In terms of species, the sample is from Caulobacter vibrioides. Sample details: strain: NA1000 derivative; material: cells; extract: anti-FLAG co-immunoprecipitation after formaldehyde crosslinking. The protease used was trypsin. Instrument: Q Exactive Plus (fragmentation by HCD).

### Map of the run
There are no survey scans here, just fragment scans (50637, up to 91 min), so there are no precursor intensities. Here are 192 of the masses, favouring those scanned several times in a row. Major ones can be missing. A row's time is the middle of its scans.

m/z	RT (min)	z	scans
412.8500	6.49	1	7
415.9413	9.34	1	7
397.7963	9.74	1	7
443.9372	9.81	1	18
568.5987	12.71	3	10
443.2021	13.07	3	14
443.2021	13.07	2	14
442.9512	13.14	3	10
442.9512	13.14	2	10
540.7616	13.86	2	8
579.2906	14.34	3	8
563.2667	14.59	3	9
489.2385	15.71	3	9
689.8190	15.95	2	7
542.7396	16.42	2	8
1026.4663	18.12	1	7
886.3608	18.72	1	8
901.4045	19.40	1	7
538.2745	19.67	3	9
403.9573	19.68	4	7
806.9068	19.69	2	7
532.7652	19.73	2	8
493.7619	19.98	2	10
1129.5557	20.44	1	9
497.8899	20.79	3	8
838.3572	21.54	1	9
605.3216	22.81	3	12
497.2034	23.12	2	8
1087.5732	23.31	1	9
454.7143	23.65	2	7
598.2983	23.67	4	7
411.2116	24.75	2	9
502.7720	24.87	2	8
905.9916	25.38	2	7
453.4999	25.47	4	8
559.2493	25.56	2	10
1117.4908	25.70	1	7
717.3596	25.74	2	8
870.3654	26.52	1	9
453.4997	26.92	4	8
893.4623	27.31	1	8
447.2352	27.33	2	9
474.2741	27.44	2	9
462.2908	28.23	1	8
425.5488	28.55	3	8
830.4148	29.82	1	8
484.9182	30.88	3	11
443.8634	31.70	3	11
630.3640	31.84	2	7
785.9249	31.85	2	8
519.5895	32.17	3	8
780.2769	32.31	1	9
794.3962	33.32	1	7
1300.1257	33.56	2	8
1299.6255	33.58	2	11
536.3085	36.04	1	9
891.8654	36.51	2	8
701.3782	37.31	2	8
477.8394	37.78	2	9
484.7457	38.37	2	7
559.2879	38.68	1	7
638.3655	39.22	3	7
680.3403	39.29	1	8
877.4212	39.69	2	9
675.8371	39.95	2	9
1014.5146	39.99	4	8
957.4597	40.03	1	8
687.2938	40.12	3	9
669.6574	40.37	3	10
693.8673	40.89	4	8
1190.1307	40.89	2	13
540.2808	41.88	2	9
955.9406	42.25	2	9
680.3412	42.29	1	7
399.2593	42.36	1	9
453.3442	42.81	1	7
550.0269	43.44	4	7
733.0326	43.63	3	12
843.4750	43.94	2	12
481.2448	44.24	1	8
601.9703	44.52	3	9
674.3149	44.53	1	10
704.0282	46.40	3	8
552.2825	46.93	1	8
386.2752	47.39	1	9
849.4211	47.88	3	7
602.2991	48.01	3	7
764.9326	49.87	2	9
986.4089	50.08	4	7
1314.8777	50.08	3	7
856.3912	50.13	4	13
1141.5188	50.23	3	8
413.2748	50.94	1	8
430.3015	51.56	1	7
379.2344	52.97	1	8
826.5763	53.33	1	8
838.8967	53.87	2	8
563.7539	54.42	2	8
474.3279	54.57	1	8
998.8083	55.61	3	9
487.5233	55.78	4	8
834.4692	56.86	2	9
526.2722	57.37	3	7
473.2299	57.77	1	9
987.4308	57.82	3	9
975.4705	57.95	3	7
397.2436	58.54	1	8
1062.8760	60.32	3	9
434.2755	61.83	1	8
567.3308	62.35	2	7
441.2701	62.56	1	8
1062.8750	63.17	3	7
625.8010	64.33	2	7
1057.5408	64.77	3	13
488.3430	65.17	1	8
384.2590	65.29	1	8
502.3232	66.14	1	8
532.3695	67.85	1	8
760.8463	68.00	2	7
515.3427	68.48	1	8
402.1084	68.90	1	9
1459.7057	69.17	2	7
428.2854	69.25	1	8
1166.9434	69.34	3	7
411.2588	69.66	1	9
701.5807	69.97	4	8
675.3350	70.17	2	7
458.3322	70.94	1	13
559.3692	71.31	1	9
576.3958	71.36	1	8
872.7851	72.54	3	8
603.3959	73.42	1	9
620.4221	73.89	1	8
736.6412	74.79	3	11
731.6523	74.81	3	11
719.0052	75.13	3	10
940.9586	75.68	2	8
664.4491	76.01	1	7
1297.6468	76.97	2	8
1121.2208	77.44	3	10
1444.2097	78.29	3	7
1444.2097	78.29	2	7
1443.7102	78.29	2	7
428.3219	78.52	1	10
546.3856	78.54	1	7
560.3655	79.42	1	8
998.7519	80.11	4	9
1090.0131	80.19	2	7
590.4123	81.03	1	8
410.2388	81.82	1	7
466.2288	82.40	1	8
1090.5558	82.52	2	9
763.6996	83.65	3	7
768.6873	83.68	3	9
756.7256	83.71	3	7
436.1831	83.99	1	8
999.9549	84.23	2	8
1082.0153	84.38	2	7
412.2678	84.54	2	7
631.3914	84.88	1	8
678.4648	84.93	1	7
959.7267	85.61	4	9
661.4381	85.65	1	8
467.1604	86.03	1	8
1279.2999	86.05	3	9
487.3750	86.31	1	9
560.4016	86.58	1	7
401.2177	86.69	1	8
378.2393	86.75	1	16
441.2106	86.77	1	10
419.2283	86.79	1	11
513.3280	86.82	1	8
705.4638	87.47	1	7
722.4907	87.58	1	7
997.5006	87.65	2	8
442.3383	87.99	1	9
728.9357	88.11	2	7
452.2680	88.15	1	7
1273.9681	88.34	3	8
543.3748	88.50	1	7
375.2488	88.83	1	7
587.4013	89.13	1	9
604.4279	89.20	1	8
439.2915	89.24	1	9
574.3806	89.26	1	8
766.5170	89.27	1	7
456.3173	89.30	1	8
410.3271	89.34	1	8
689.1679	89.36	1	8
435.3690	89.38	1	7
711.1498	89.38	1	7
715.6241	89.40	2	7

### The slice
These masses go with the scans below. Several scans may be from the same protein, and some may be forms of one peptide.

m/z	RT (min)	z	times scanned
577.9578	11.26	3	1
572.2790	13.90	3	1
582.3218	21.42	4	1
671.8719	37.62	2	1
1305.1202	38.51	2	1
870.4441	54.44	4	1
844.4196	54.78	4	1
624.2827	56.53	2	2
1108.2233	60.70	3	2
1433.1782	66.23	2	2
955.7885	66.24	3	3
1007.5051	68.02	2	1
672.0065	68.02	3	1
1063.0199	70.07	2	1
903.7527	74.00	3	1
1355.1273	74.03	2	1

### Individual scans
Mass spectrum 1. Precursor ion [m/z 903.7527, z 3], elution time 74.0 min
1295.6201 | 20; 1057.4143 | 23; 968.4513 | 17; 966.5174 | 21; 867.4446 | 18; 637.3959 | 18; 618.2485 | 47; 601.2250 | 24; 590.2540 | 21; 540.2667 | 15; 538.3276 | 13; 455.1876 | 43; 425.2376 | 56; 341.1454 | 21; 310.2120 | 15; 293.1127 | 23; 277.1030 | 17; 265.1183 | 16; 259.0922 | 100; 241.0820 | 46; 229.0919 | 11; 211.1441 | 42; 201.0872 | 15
Peak annotations: 259.0922 [y(2)-H2O], 425.2376 [b(4)], 618.2485 [internal PENNY], 455.1876 [internal PENN], 211.1441 [internal PL], 293.1127 [internal YE], 1057.4143 [y(8)], 341.1454 [internal PEN], 966.5174 [b(9)], 1295.6201 [b(12)], 637.3959 [b(6)], 867.4446 [b(8)], 277.1030 [y(2)], 265.1183 [internal YE-CO], 201.0872 [internal AE], 310.2120 [internal PLV], 540.2667 [internal PLVDD], 538.3276 [b(5)], 229.0919 [internal NN]
Peptide call: IVDPLVDDVAEEPLFPENNYYEE
Probability: 90%
Lower-ranked matches: none
Source protein: Cell division protein FtsZ (ftsZ, B8H080)

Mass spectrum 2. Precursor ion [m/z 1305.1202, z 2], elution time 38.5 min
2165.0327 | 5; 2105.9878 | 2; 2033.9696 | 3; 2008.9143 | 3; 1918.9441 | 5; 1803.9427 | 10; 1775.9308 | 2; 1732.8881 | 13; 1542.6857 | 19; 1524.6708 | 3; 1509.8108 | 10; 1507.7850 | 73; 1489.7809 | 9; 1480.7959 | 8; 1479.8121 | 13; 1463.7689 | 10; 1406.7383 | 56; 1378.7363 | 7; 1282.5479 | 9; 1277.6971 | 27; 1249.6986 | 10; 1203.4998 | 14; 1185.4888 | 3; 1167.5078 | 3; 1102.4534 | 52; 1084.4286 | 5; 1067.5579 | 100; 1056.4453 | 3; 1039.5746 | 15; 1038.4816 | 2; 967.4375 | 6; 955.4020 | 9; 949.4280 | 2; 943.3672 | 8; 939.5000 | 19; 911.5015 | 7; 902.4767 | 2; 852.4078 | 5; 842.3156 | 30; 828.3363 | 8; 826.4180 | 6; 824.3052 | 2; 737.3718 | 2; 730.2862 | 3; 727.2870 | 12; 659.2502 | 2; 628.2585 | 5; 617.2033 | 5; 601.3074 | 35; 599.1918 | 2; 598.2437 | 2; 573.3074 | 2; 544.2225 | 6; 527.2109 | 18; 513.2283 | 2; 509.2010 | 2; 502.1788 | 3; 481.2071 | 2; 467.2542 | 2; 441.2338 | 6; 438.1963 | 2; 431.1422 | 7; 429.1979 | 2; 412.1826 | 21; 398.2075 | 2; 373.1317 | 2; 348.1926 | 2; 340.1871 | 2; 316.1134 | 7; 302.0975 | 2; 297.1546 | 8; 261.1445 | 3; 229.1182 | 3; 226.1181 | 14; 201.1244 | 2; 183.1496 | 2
Peak annotations: 1067.5579 [b(10)], 1507.7850 [b(14)], 1406.7383 [b(13)], 1102.4534 [y(10)], 601.3074 [b(6)], 1277.6971 [b(12)], 412.1826 [internal PQAD], 1542.6857 [y(14)], 939.5000 [b(9)], 527.2109 [internal PQADD], 1203.4998 [y(11)], 226.1181 [internal PQ], 1732.8881 [b(16)], 1249.6986 [a(12)], 1803.9427 [b(17)], 1489.7809 [b(14)-H2O], 297.1546 [internal PQA], 911.5015 [a(9)], 431.1422 [internal DDAE], 1378.7363 [a(13)], 316.1134 [internal DAE], 826.4180 [b(8)], 441.2338 [internal PIET], 1918.9441 [b(18)], 2165.0327 [y(19)], 1185.4888 [y(11)-H2O], 2008.9143 [y(18)], 261.1445 [y(2)], 2033.9696 [b(19)], 229.1182 [internal DL], 1524.6708 [y(14)-H2O], 598.2437 [internal PQADDA], 302.0975 [internal ADD], 1775.9308 [a(17)], 573.3074 [a(6)], 902.4767 [b(17)++], 340.1871 [internal PIE], 429.1979 [internal AEDL], 201.1244 [internal DL-CO]
Peptide call: SAQSARPQLQPIETPQADDAEDLE
Probability: 99%
Lower-ranked matches: none
Source protein: Cell division protein FtsZ (ftsZ, B8H080)

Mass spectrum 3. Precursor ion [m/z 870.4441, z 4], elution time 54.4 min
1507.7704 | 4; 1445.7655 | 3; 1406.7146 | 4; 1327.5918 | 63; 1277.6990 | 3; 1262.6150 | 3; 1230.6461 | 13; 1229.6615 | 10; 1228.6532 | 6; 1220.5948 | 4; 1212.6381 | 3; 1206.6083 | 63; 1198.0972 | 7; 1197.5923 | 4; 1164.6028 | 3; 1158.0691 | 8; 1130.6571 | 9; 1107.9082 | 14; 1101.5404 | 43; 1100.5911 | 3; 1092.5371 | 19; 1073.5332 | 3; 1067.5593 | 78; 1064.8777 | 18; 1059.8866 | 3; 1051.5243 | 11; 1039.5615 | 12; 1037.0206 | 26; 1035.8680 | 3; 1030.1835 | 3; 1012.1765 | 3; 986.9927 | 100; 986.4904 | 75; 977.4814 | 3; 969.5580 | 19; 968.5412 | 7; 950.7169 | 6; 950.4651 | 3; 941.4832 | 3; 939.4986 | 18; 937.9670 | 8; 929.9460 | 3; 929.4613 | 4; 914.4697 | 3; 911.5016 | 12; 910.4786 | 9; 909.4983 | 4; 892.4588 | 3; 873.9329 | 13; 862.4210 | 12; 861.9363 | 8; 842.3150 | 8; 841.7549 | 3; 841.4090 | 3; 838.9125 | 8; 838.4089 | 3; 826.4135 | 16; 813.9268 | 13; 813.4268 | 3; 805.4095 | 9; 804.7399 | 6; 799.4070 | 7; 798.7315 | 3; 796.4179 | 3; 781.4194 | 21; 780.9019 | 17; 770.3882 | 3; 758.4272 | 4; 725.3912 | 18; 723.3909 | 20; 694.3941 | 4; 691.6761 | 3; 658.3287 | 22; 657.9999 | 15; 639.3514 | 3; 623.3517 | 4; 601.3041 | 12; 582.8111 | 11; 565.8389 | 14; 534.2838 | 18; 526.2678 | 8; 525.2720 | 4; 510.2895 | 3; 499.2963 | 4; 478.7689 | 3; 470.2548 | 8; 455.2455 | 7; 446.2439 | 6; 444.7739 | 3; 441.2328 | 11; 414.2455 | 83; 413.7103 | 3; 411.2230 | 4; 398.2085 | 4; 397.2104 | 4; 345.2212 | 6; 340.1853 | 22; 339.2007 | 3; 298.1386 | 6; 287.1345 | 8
Against scan 2, this peptide measures about 869.52 Da heavier. Shared peaks include that scan's b(6), b(8), b(9), b(10), b(12), b(13) and b(14). Moved by the same mass: scan 2's y(2) to 1130.6571 (y(9) here).
Peak annotations: 986.9927 [y(17)++ isotope], 1067.5593 [b(10)], 986.4904 [y(17)++], 1206.6083 [y(21)++], 1101.5404 [y(19)++], 1037.0206 [y(18)++], 340.1853 [internal PIE], 658.3287 [y(17)+++ isotope], 723.3909 [y(12)++], 1092.5371 [y(19)-H2O++], 939.4986 [b(9)], 534.2838 [b(10)++], 1064.8777 [y(28)+++], 780.9019 [y(13)++], 826.4135 [b(8)], 657.9999 [y(17)+++], 565.8389 [y(9)++], 873.9329 [y(15)++], 601.3041 [b(6)], 911.5016 [a(9)], 1039.5615 [a(10)], 582.8111 [b(11)++], 441.2328 [internal PIET], 1229.6615 [y(10)-NH3 isotope], 1130.6571 [y(9)], 937.9670 [y(16)++], 470.2548 [b(9)++], 1158.0691 [y(20)++], 287.1345 [b(3)], 1198.0972 [y(21)-NH3++], 1228.6532 [y(10)-NH3], 804.7399 [y(21)+++], 758.4272 [y(6)-NH3], 623.3517 [y(10)++], 1507.7704 [b(14)], 929.4613 [y(16)-NH3++], 525.2720 [b(10)-H2O++], 1406.7146 [b(13)], 1197.5923 [y(21)-H2O++], 977.4814 [y(17)-H2O++], 444.7739 [y(7)++], 413.7103 [b(8)++], 1277.6990 [b(12)], 838.4089 [y(14)++], 1164.6028 [b(11)], 1445.7655 [y(12)], 1012.1765 [y(26)+++], 339.2007 [internal PQL], 691.6761 [y(18)+++], 639.3514 [b(12)++], 1035.8680 [y(27)+++]
Peptide call: SAQSARPQLQPIETPQADDAEDLEIPSFLRR
Probability: 99%
Lower-ranked matches: none
Source protein: Cell division protein FtsZ (ftsZ, B8H080)

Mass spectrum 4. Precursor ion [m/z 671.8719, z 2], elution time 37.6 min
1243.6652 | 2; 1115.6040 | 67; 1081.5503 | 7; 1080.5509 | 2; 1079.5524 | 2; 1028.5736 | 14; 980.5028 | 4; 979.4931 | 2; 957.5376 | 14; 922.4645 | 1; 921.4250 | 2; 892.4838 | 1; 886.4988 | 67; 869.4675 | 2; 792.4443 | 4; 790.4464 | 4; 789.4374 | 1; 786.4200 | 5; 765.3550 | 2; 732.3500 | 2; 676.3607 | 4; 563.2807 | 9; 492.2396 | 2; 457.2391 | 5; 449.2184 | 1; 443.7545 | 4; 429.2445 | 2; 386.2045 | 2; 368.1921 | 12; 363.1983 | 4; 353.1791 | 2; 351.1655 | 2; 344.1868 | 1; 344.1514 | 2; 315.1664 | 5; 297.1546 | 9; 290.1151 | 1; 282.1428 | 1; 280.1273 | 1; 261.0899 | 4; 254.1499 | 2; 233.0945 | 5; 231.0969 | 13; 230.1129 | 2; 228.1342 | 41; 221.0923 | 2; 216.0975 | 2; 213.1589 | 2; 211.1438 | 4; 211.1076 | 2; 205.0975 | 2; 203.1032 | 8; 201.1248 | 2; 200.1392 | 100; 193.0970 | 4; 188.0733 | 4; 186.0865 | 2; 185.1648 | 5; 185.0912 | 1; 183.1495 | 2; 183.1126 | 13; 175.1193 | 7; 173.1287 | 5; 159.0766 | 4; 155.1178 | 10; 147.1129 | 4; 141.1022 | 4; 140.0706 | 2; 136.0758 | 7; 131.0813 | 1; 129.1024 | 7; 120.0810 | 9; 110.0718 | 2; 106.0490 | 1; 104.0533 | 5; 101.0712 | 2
Peak annotations: 200.1392 [a(2)], 1115.6040 [y(11)], 886.4988 [y(8)], 228.1342 [b(2)], 957.5376 [y(9)], 1028.5736 [y(10)], 183.1126 [internal IS-H2O], 231.0969 [internal ET], 368.1921 [b(4)-H2O], 297.1546 [b(3)-H2O], 563.2807 [y(5)], 203.1032 [internal ET-CO], 175.1193 [y(1)], 315.1664 [b(3)], 173.1287 [internal IS-CO], 457.2391 [b(5)], 363.1983 [y(3)], 443.7545 [y(8)++], 676.3607 [y(6)], 211.1438 [internal PL], 159.0766 [internal SA], 230.1129 [internal SAA], 201.1248 [internal IS], 429.2445 [a(5)], 211.1076 [b(2)-NH3], 183.1495 [internal PL-CO], 869.4675 [y(8)-NH3], 492.2396 [y(4)], 386.2045 [b(4)], 789.4374 [y(7)], 131.0813 [internal SA-CO]
Peptide call: NISAAPLIAETSR
Probability: 99%
Lower-ranked matches: none
Source protein: Cell division protein FtsZ (ftsZ, B8H080)

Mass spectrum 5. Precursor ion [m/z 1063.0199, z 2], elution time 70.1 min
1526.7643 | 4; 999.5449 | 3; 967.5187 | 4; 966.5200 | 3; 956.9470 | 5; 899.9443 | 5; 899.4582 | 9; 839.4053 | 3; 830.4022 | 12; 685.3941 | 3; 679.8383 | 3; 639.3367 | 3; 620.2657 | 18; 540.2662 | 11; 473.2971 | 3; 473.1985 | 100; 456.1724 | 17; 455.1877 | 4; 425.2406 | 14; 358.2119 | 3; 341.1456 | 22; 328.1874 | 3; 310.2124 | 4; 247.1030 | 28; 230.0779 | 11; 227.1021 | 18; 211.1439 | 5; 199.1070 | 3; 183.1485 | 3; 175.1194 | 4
Against scan 1, this peptide measures about 584.21 Da lighter. Recurring here: that scan's b(4) and b(9). Shifted by that mass: scan 1's y(8) to 473.1985 (y(4) here).
Peak annotations: 473.1985 [y(4)], 247.1030 [y(2)], 341.1456 [internal PEN], 620.2657 [y(5)], 227.1021 [internal EP], 456.1724 [y(4)-NH3], 425.2406 [b(4)], 830.4022 [y(7)], 540.2662 [internal PLVDD], 230.0779 [y(2)-NH3], 211.1439 [internal PL], 455.1877 [y(4)-H2O], 310.2124 [internal PLV], 966.5200 [b(9)], 639.3367 [internal PLVDDV], 328.1874 [b(3)], 358.2119 [internal PLF], 199.1070 [internal EP-CO], 183.1485 [internal PL-CO]
Peptide call: IVDPLVDDVAEEPLFPENN
Probability: 90%
Lower-ranked matches: none
Source protein: Cell division protein FtsZ (ftsZ, B8H080)

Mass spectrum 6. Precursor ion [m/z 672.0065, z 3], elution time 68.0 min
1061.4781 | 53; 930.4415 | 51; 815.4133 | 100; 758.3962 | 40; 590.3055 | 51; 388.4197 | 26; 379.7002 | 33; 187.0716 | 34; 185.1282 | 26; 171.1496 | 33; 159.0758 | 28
Peak annotations: 815.4133 [y(8)], 1061.4781 [y(10)], 930.4415 [y(9)], 590.3055 [y(5)], 758.3962 [y(7)], 187.0716 [b(2)], 379.7002 [y(7)++], 159.0758 [a(2)], 185.1282 [internal AL]
Peptide call: GELDALGVVVMDGPAGATWR
Probability: 90%
Lower-ranked matches: none
Source protein: Cysteine--tRNA ligase (cysS, B8GZS3)

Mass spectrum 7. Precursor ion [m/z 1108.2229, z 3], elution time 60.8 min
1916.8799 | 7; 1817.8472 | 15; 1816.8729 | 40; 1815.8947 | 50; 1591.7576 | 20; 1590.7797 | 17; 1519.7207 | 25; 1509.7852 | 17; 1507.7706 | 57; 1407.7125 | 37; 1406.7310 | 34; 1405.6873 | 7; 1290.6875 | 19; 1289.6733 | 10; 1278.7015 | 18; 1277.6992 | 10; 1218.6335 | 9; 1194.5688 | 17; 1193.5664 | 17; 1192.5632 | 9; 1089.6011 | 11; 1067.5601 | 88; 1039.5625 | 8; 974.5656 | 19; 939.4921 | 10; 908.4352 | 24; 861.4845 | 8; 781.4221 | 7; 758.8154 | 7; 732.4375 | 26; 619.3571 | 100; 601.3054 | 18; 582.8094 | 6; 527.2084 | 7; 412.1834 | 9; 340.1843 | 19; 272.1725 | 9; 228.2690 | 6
Compared with scan 3, this peptide measures about 156.10 Da lighter. Recurring here: that scan's b(6), b(9), b(10), b(11)++, b(12), b(13) and b(14). Moved by the same mass, divided by the ion's charge: that scan's y(9) to 974.5656 (y(8) here), y(12) to 1289.6733 (y(11) here), y(17)++ to 908.4352 (y(16)++ here).
Peak annotations: 619.3571 [y(5)], 1067.5601 [b(10)], 1507.7706 [b(14)], 1815.8947 [y(16)], 1406.7310 [b(13)], 732.4375 [y(6)], 1519.7207 [y(13)], 908.4352 [y(16)++], 340.1843 [internal PIE], 974.5656 [y(8)], 601.3054 [b(6)], 1590.7797 [y(14)], 1509.7852 [y(27)-H2O++], 1089.6011 [y(9)], 939.4921 [b(9)], 1277.6992 [b(12)], 1289.6733 [y(11)], 412.1834 [internal PQAD], 1218.6335 [y(10)], 1192.5632 [y(21)++], 861.4845 [y(7)], 1039.5625 [a(10)], 527.2084 [internal PQADD], 582.8094 [b(11)++]
Peptide call: SAQSARPQLQPIETPQADDAEDLEIPSFLR
Probability: 99%
Lower-ranked matches: none
Source protein: Cell division protein FtsZ (ftsZ, B8H080)

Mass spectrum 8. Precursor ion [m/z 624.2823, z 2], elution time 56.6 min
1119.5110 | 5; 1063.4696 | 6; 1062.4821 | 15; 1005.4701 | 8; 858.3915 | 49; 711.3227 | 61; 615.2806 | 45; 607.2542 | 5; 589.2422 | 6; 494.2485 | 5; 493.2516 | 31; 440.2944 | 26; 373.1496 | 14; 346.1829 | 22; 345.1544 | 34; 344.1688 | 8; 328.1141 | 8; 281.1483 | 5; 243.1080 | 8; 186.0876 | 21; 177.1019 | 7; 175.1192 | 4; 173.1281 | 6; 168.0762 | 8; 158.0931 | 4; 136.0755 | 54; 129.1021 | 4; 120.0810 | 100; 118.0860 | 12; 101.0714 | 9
Peak annotations: 120.0810 [imm. F], 711.3227 [y(7)], 858.3915 [y(8)], 615.2806 [prec-H2O++], 493.2516 [y(5)], 346.1829 [y(4)], 186.0876 [b(2)], 1062.4821 [y(10)], 373.1496 [b(4)-NH3], 101.0714 [a(1)], 1005.4701 [y(9)], 168.0762 [b(2)-H2O], 243.1080 [b(3)], 1119.5110 [y(11)], 607.2542 [b(6)-NH3], 158.0931 [a(2)], 175.1192 [y(1)]
Peptide call: QGGFFSMFGGGR
Probability: 99%
Lower-ranked matches: none
Source protein: Cell division protein FtsZ (ftsZ, B8H080)

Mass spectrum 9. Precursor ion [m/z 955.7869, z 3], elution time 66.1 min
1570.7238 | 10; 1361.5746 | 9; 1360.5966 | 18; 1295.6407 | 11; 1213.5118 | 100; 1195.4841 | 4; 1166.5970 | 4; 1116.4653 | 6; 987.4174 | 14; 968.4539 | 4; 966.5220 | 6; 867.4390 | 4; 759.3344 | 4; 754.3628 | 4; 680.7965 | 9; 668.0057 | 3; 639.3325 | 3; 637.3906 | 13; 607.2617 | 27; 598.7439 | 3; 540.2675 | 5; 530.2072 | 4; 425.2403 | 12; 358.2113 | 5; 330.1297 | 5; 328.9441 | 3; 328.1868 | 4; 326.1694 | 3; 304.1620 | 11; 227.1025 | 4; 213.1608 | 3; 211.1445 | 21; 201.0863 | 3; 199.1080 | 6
Relative to scan 1, the neutral mass is about 156.10 Da heavier. The peaks in common include that scan's b(4), b(6), b(8), b(9) and b(12). Shifted by that mass: that scan's y(8) to 1213.5118 (y(9) here).
Peak annotations: 1213.5118 [y(9)], 607.2617 [y(9)++], 211.1445 [internal PL], 1360.5966 [y(10)], 987.4174 [y(7)], 637.3906 [b(6)], 425.2403 [b(4)], 304.1620 [y(2)], 1295.6407 [b(12)], 1570.7238 [y(12)], 680.7965 [y(10)++], 966.5220 [b(9)], 1116.4653 [y(8)], 199.1080 [internal EP-CO], 540.2675 [internal PLVDD], 358.2113 [internal PLF], 330.1297 [internal VDD], 227.1025 [internal EP], 867.4390 [b(8)], 759.3344 [y(5)], 1166.5970 [b(11)], 328.1868 [b(3)], 326.1694 [internal DPL], 201.0863 [internal AE], 598.7439 [y(9)-NH3++], 639.3325 [internal PLVDDV], 213.1608 [b(2)]
Peptide call: IVDPLVDDVAEEPLFPENNYYEER
Probability: 99%
Lower-ranked matches: none
Source protein: Cell division protein FtsZ (ftsZ, B8H080)

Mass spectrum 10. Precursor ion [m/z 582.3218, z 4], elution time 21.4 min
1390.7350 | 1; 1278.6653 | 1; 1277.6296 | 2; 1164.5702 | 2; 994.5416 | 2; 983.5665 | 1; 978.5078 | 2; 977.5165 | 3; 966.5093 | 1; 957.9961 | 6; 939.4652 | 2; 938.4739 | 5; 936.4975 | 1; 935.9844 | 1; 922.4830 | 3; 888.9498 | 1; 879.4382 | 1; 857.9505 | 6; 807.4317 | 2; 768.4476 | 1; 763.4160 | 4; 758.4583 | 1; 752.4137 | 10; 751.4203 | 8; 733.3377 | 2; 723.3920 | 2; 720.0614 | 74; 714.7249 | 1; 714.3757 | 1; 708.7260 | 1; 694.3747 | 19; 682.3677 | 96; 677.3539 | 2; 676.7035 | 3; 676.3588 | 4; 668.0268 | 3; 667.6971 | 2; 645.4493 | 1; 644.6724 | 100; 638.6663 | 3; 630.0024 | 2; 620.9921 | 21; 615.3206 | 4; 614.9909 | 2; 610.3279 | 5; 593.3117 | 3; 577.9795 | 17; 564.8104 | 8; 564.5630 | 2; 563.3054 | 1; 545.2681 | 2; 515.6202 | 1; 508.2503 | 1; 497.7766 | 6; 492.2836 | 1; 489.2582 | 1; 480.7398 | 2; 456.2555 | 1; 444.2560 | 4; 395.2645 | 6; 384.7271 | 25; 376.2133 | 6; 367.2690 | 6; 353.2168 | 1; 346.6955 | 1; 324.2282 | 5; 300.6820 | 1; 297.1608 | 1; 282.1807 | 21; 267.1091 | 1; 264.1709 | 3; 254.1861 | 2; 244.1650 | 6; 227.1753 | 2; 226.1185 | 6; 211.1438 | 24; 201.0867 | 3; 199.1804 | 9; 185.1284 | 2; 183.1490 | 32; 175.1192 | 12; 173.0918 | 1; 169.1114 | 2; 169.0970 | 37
Peak annotations: 644.6724 [y(18)+++], 682.3677 [y(19)+++], 720.0614 [y(20)+++], 169.0970 [b(2)], 183.1490 [internal PL-CO], 384.7271 [y(7)++], 211.1438 [internal PL], 620.9921 [y(17)+++], 282.1807 [b(3)], 694.3747 [y(13)++], 577.9795 [y(16)+++], 175.1192 [y(1)], 752.4137 [y(21)+++], 199.1804 [internal LI-CO], 751.4203 [y(7)-NH3], 367.2690 [a(4)], 497.7766 [y(9)++], 957.9961 [y(18)-NH3++], 376.2133 [y(7)-NH3++], 395.2645 [b(4)], 857.9505 [y(16)-NH3++], 226.1185 [internal PQ], 324.2282 [internal PLI], 610.3279 [y(11)++], 444.2560 [y(4)], 763.4160 [y(14)-H2O++], 201.0867 [internal AE], 977.5165 [y(9)-NH3], 264.1709 [b(3)-H2O], 564.5630 [y(21)++++], 254.1861 [a(3)], 807.4317 [y(15)-NH3++], 994.5416 [y(9)], 185.1284 [internal IA], 227.1753 [internal LI], 173.0918 [internal TA], 768.4476 [y(7)], 489.2582 [y(9)-NH3++], 966.5093 [y(18)++], 300.6820 [y(5)++]
Peptide call: APLIAETSRPAPQPEPARPTAR
Probability: 99%
Lower-ranked matches: none
Source protein: Cell division protein FtsZ (ftsZ, B8H080)

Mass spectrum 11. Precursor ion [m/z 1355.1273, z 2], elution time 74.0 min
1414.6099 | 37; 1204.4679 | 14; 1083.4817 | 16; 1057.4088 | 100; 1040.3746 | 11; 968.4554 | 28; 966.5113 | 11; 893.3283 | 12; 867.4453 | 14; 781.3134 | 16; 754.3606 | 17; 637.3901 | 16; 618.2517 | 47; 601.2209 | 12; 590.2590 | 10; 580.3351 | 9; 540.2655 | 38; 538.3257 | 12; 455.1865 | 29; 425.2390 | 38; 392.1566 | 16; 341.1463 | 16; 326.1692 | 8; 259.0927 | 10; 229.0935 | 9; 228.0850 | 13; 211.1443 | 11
The same neutral mass as scan 1, at another charge and at about the same time. Recurring here: scan 1's b(4), b(5), b(6), b(8), b(9) and y(8).
Peak annotations: 1057.4088 [y(8)], 618.2517 [internal PENNY], 425.2390 [b(4)], 540.2655 [internal PLVDD], 1414.6099 [y(11)], 455.1865 [internal PENN], 392.1566 [internal NNY], 781.3134 [internal PENNYY], 637.3901 [b(6)], 341.1463 [internal PEN], 1204.4679 [y(9)], 867.4453 [b(8)], 538.3257 [b(5)], 211.1443 [internal PL], 966.5113 [b(9)], 1040.3746 [y(8)-NH3], 259.0927 [y(2)-H2O], 229.0935 [internal NN], 326.1692 [internal DPL]
Peptide call: IVDPLVDDVAEEPLFPENNYYEE
Probability: 90%
Lower-ranked matches: none
Source protein: Cell division protein FtsZ (ftsZ, B8H080)

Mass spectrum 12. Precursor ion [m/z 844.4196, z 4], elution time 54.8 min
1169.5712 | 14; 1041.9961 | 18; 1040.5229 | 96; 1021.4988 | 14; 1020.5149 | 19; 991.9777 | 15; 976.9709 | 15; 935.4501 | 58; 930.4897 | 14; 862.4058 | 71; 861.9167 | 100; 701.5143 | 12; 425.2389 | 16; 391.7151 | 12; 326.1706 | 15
Against scan 9, the neutral mass is about 509.31 Da heavier. Shared peaks include scan 9's b(4). Moved by the same mass, divided by the ion's charge: that scan's y(9)++ to 861.9167 (y(13)++ here), y(10)++ to 935.4501 (y(14)++ here).
Peak annotations: 861.9167 [y(13)++], 1040.5229 [y(16)++], 935.4501 [y(14)++], 425.2389 [b(4)], 326.1706 [internal DPL], 991.9777 [y(15)++], 1169.5712 [y(18)++]
Peptide call: IVDPLVDDVAEEPLFPENNYYEERRPQK
Probability: 60%
Lower-ranked matches: none of these (40%)
Source protein: Cell division protein FtsZ (ftsZ, B8H080), if the peptide is right

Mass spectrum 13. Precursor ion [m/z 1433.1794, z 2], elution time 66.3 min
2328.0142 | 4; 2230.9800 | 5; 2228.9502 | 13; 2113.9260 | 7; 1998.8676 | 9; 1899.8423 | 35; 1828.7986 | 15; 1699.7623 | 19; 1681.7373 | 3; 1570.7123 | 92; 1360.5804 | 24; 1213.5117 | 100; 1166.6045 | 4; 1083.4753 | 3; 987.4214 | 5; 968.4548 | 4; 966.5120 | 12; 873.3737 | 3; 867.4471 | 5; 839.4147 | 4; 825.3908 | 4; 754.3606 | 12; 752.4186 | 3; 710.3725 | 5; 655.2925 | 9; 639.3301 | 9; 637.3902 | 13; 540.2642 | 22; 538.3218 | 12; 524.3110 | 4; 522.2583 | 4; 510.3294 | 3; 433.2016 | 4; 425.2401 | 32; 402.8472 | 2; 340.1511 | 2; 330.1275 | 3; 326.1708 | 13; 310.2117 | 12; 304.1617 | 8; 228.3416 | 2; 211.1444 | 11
The same neutral mass as scan 9, at another charge and at about the same time. Shared peaks include that scan's b(8), b(9), b(11), y(2), y(7), y(9), y(10) and y(12).
Peak annotations: 1213.5117 [y(9)], 1570.7123 [y(12)], 1899.8423 [y(15)], 425.2401 [b(4)], 1360.5804 [y(10)], 540.2642 [internal PLVDD], 1699.7623 [y(13)], 1828.7986 [y(14)], 2228.9502 [y(18)], 637.3902 [b(6)], 326.1708 [internal DPL], 966.5120 [b(9)], 310.2117 [internal PLV], 538.3218 [b(5)], 211.1444 [internal PL], 639.3301 [internal PLVDDV], 304.1617 [y(2)], 2113.9260 [y(17)], 867.4471 [b(8)], 987.4214 [y(7)], 2328.0142 [y(19)], 433.2016 [y(3)], 1166.6045 [b(11)], 510.3294 [a(5)], 1681.7373 [y(13)-H2O], 873.3737 [y(6)], 752.4186 [b(7)], 330.1275 [internal VDD]
Peptide call: IVDPLVDDVAEEPLFPENNYYEER
Probability: 99%
Lower-ranked matches: none
Source protein: Cell division protein FtsZ (ftsZ, B8H080)

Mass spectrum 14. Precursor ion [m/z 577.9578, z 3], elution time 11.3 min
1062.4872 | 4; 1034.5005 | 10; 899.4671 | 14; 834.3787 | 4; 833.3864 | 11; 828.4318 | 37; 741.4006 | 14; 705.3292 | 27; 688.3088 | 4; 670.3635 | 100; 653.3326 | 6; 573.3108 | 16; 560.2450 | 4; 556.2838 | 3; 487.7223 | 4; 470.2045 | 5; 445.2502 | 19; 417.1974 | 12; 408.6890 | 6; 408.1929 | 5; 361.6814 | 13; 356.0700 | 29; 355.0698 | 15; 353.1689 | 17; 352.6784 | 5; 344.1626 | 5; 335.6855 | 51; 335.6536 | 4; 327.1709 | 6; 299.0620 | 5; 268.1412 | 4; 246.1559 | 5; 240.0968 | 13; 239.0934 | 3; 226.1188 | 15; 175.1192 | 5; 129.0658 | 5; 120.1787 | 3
Peak annotations: 670.3635 [y(6)], 335.6855 [y(6)++], 828.4318 [y(8)], 705.3292 [b(5)], 445.2502 [y(4)], 353.1689 [b(5)++], 573.3108 [y(5)], 226.1188 [internal PQ], 741.4006 [y(7)], 899.4671 [y(9)], 417.1974 [b(6)++], 833.3864 [b(6)], 1034.5005 [a(9)], 327.1709 [y(6)-NH3++], 653.3326 [y(6)-NH3], 408.6890 [b(6)-NH3++], 408.1929 [b(6)-H2O++], 175.1192 [y(1)], 344.1626 [b(5)-H2O++], 246.1559 [y(2)], 560.2450 [b(4)-NH3], 268.1412 [b(2)-NH3], 1062.4872 [b(9)], 688.3088 [b(5)-NH3], 487.7223 [b(8)-NH3++], 556.2838 [y(5)-NH3]
Peptide call: QRYEQQASAPQAQAR
Probability: 99%
Lower-ranked matches: none
Source protein: Cell division protein FtsZ (ftsZ, B8H080)

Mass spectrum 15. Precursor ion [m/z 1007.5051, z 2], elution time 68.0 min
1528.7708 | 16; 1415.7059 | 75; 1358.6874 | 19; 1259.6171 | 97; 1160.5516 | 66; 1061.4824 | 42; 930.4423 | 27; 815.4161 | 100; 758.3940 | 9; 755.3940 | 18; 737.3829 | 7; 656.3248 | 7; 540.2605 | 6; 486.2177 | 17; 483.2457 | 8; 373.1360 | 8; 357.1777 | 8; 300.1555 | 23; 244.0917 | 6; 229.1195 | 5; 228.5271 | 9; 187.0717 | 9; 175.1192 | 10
The same neutral mass as scan 6, in a different charge state and at about the same time. Shared peaks include scan 6's b(2), y(7), y(8), y(9) and y(10).
Peak annotations: 815.4161 [y(8)], 1259.6171 [y(12)], 1415.7059 [y(14)], 1160.5516 [y(11)], 1061.4824 [y(10)], 930.4423 [y(9)], 300.1555 [b(3)], 1358.6874 [y(13)], 755.3940 [b(8)], 486.2177 [b(5)], 175.1192 [y(1)], 187.0717 [b(2)], 758.3940 [y(7)], 357.1777 [internal DALG], 656.3248 [b(7)], 737.3829 [b(8)-H2O], 229.1195 [internal LD]
Peptide call: GELDALGVVVMDGPAGATWR
Probability: 99%
Lower-ranked matches: none
Source protein: Cysteine--tRNA ligase (cysS, B8GZS3)

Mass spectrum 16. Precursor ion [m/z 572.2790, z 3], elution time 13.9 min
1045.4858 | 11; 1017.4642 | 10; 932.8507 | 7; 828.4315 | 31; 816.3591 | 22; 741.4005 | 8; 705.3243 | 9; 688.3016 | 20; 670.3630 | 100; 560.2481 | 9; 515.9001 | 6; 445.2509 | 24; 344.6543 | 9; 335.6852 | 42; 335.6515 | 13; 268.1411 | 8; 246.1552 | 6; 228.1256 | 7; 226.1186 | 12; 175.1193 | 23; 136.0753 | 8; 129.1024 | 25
Relative to scan 14, the neutral mass is about 17.04 Da lighter. Recurring here: that scan's y(1), y(2), y(4), y(6), y(6)++, y(7) and y(8). Moved by the same mass, divided by the ion's charge: scan 14's b(5) to 688.3016, b(5)++ to 344.6543, b(6) to 816.3591.
Peak annotations: 670.3630 [y(6)], 335.6852 [y(6)++], 828.4315 [y(8)], 445.2509 [y(4)], 175.1193 [y(1)], 816.3591 [b(6)], 688.3016 [b(5)], 335.6515 [b(5)-H2O++], 226.1186 [internal PQ], 1045.4858 [b(9)], 560.2481 [b(4)], 344.6543 [b(5)++], 136.0753 [imm. Y], 268.1411 [b(2)], 741.4005 [y(7)], 246.1552 [y(2)]
Peptide call: [-17.0265]-QRYEQQASAPQAQAR
Probability: 99%
Lower-ranked matches: none
Source protein: Cell division protein FtsZ (ftsZ, B8H080)

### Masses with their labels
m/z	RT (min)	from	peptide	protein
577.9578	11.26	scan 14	QRYEQQASAPQAQAR	ftsZ
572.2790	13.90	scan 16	[-17.0265]-QRYEQQASAPQAQAR	ftsZ
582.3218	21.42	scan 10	APLIAETSRPAPQPEPARPTAR	ftsZ
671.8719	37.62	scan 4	NISAAPLIAETSR	ftsZ
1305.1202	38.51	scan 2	SAQSARPQLQPIETPQADDAEDLE	ftsZ
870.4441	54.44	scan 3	SAQSARPQLQPIETPQADDAEDLEIPSFLRR	ftsZ
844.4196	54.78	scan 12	IVDPLVDDVAEEPLFPENNYYEERRPQK (uncertain)	ftsZ, if the peptide is right
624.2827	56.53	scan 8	QGGFFSMFGGGR	ftsZ
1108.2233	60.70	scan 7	SAQSARPQLQPIETPQADDAEDLEIPSFLR	ftsZ
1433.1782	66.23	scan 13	IVDPLVDDVAEEPLFPENNYYEER	ftsZ
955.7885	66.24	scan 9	IVDPLVDDVAEEPLFPENNYYEER	ftsZ
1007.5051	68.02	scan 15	GELDALGVVVMDGPAGATWR	cysS
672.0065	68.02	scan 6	GELDALGVVVMDGPAGATWR	cysS
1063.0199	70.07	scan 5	IVDPLVDDVAEEPLFPENN	ftsZ
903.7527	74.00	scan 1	IVDPLVDDVAEEPLFPENNYYEE	ftsZ
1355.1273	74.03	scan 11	IVDPLVDDVAEEPLFPENNYYEE	ftsZ

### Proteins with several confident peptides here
- Scans 1, 2, 3, 4, 5, 7, 8, 9, 10, 11, 13, 14 and 16: 10 peptides of Cell division protein FtsZ (ftsZ, B8H080). These scans cover residues 335-360, 420-443 and 448-505 of its 508 residues. Scan 12 may belong here too.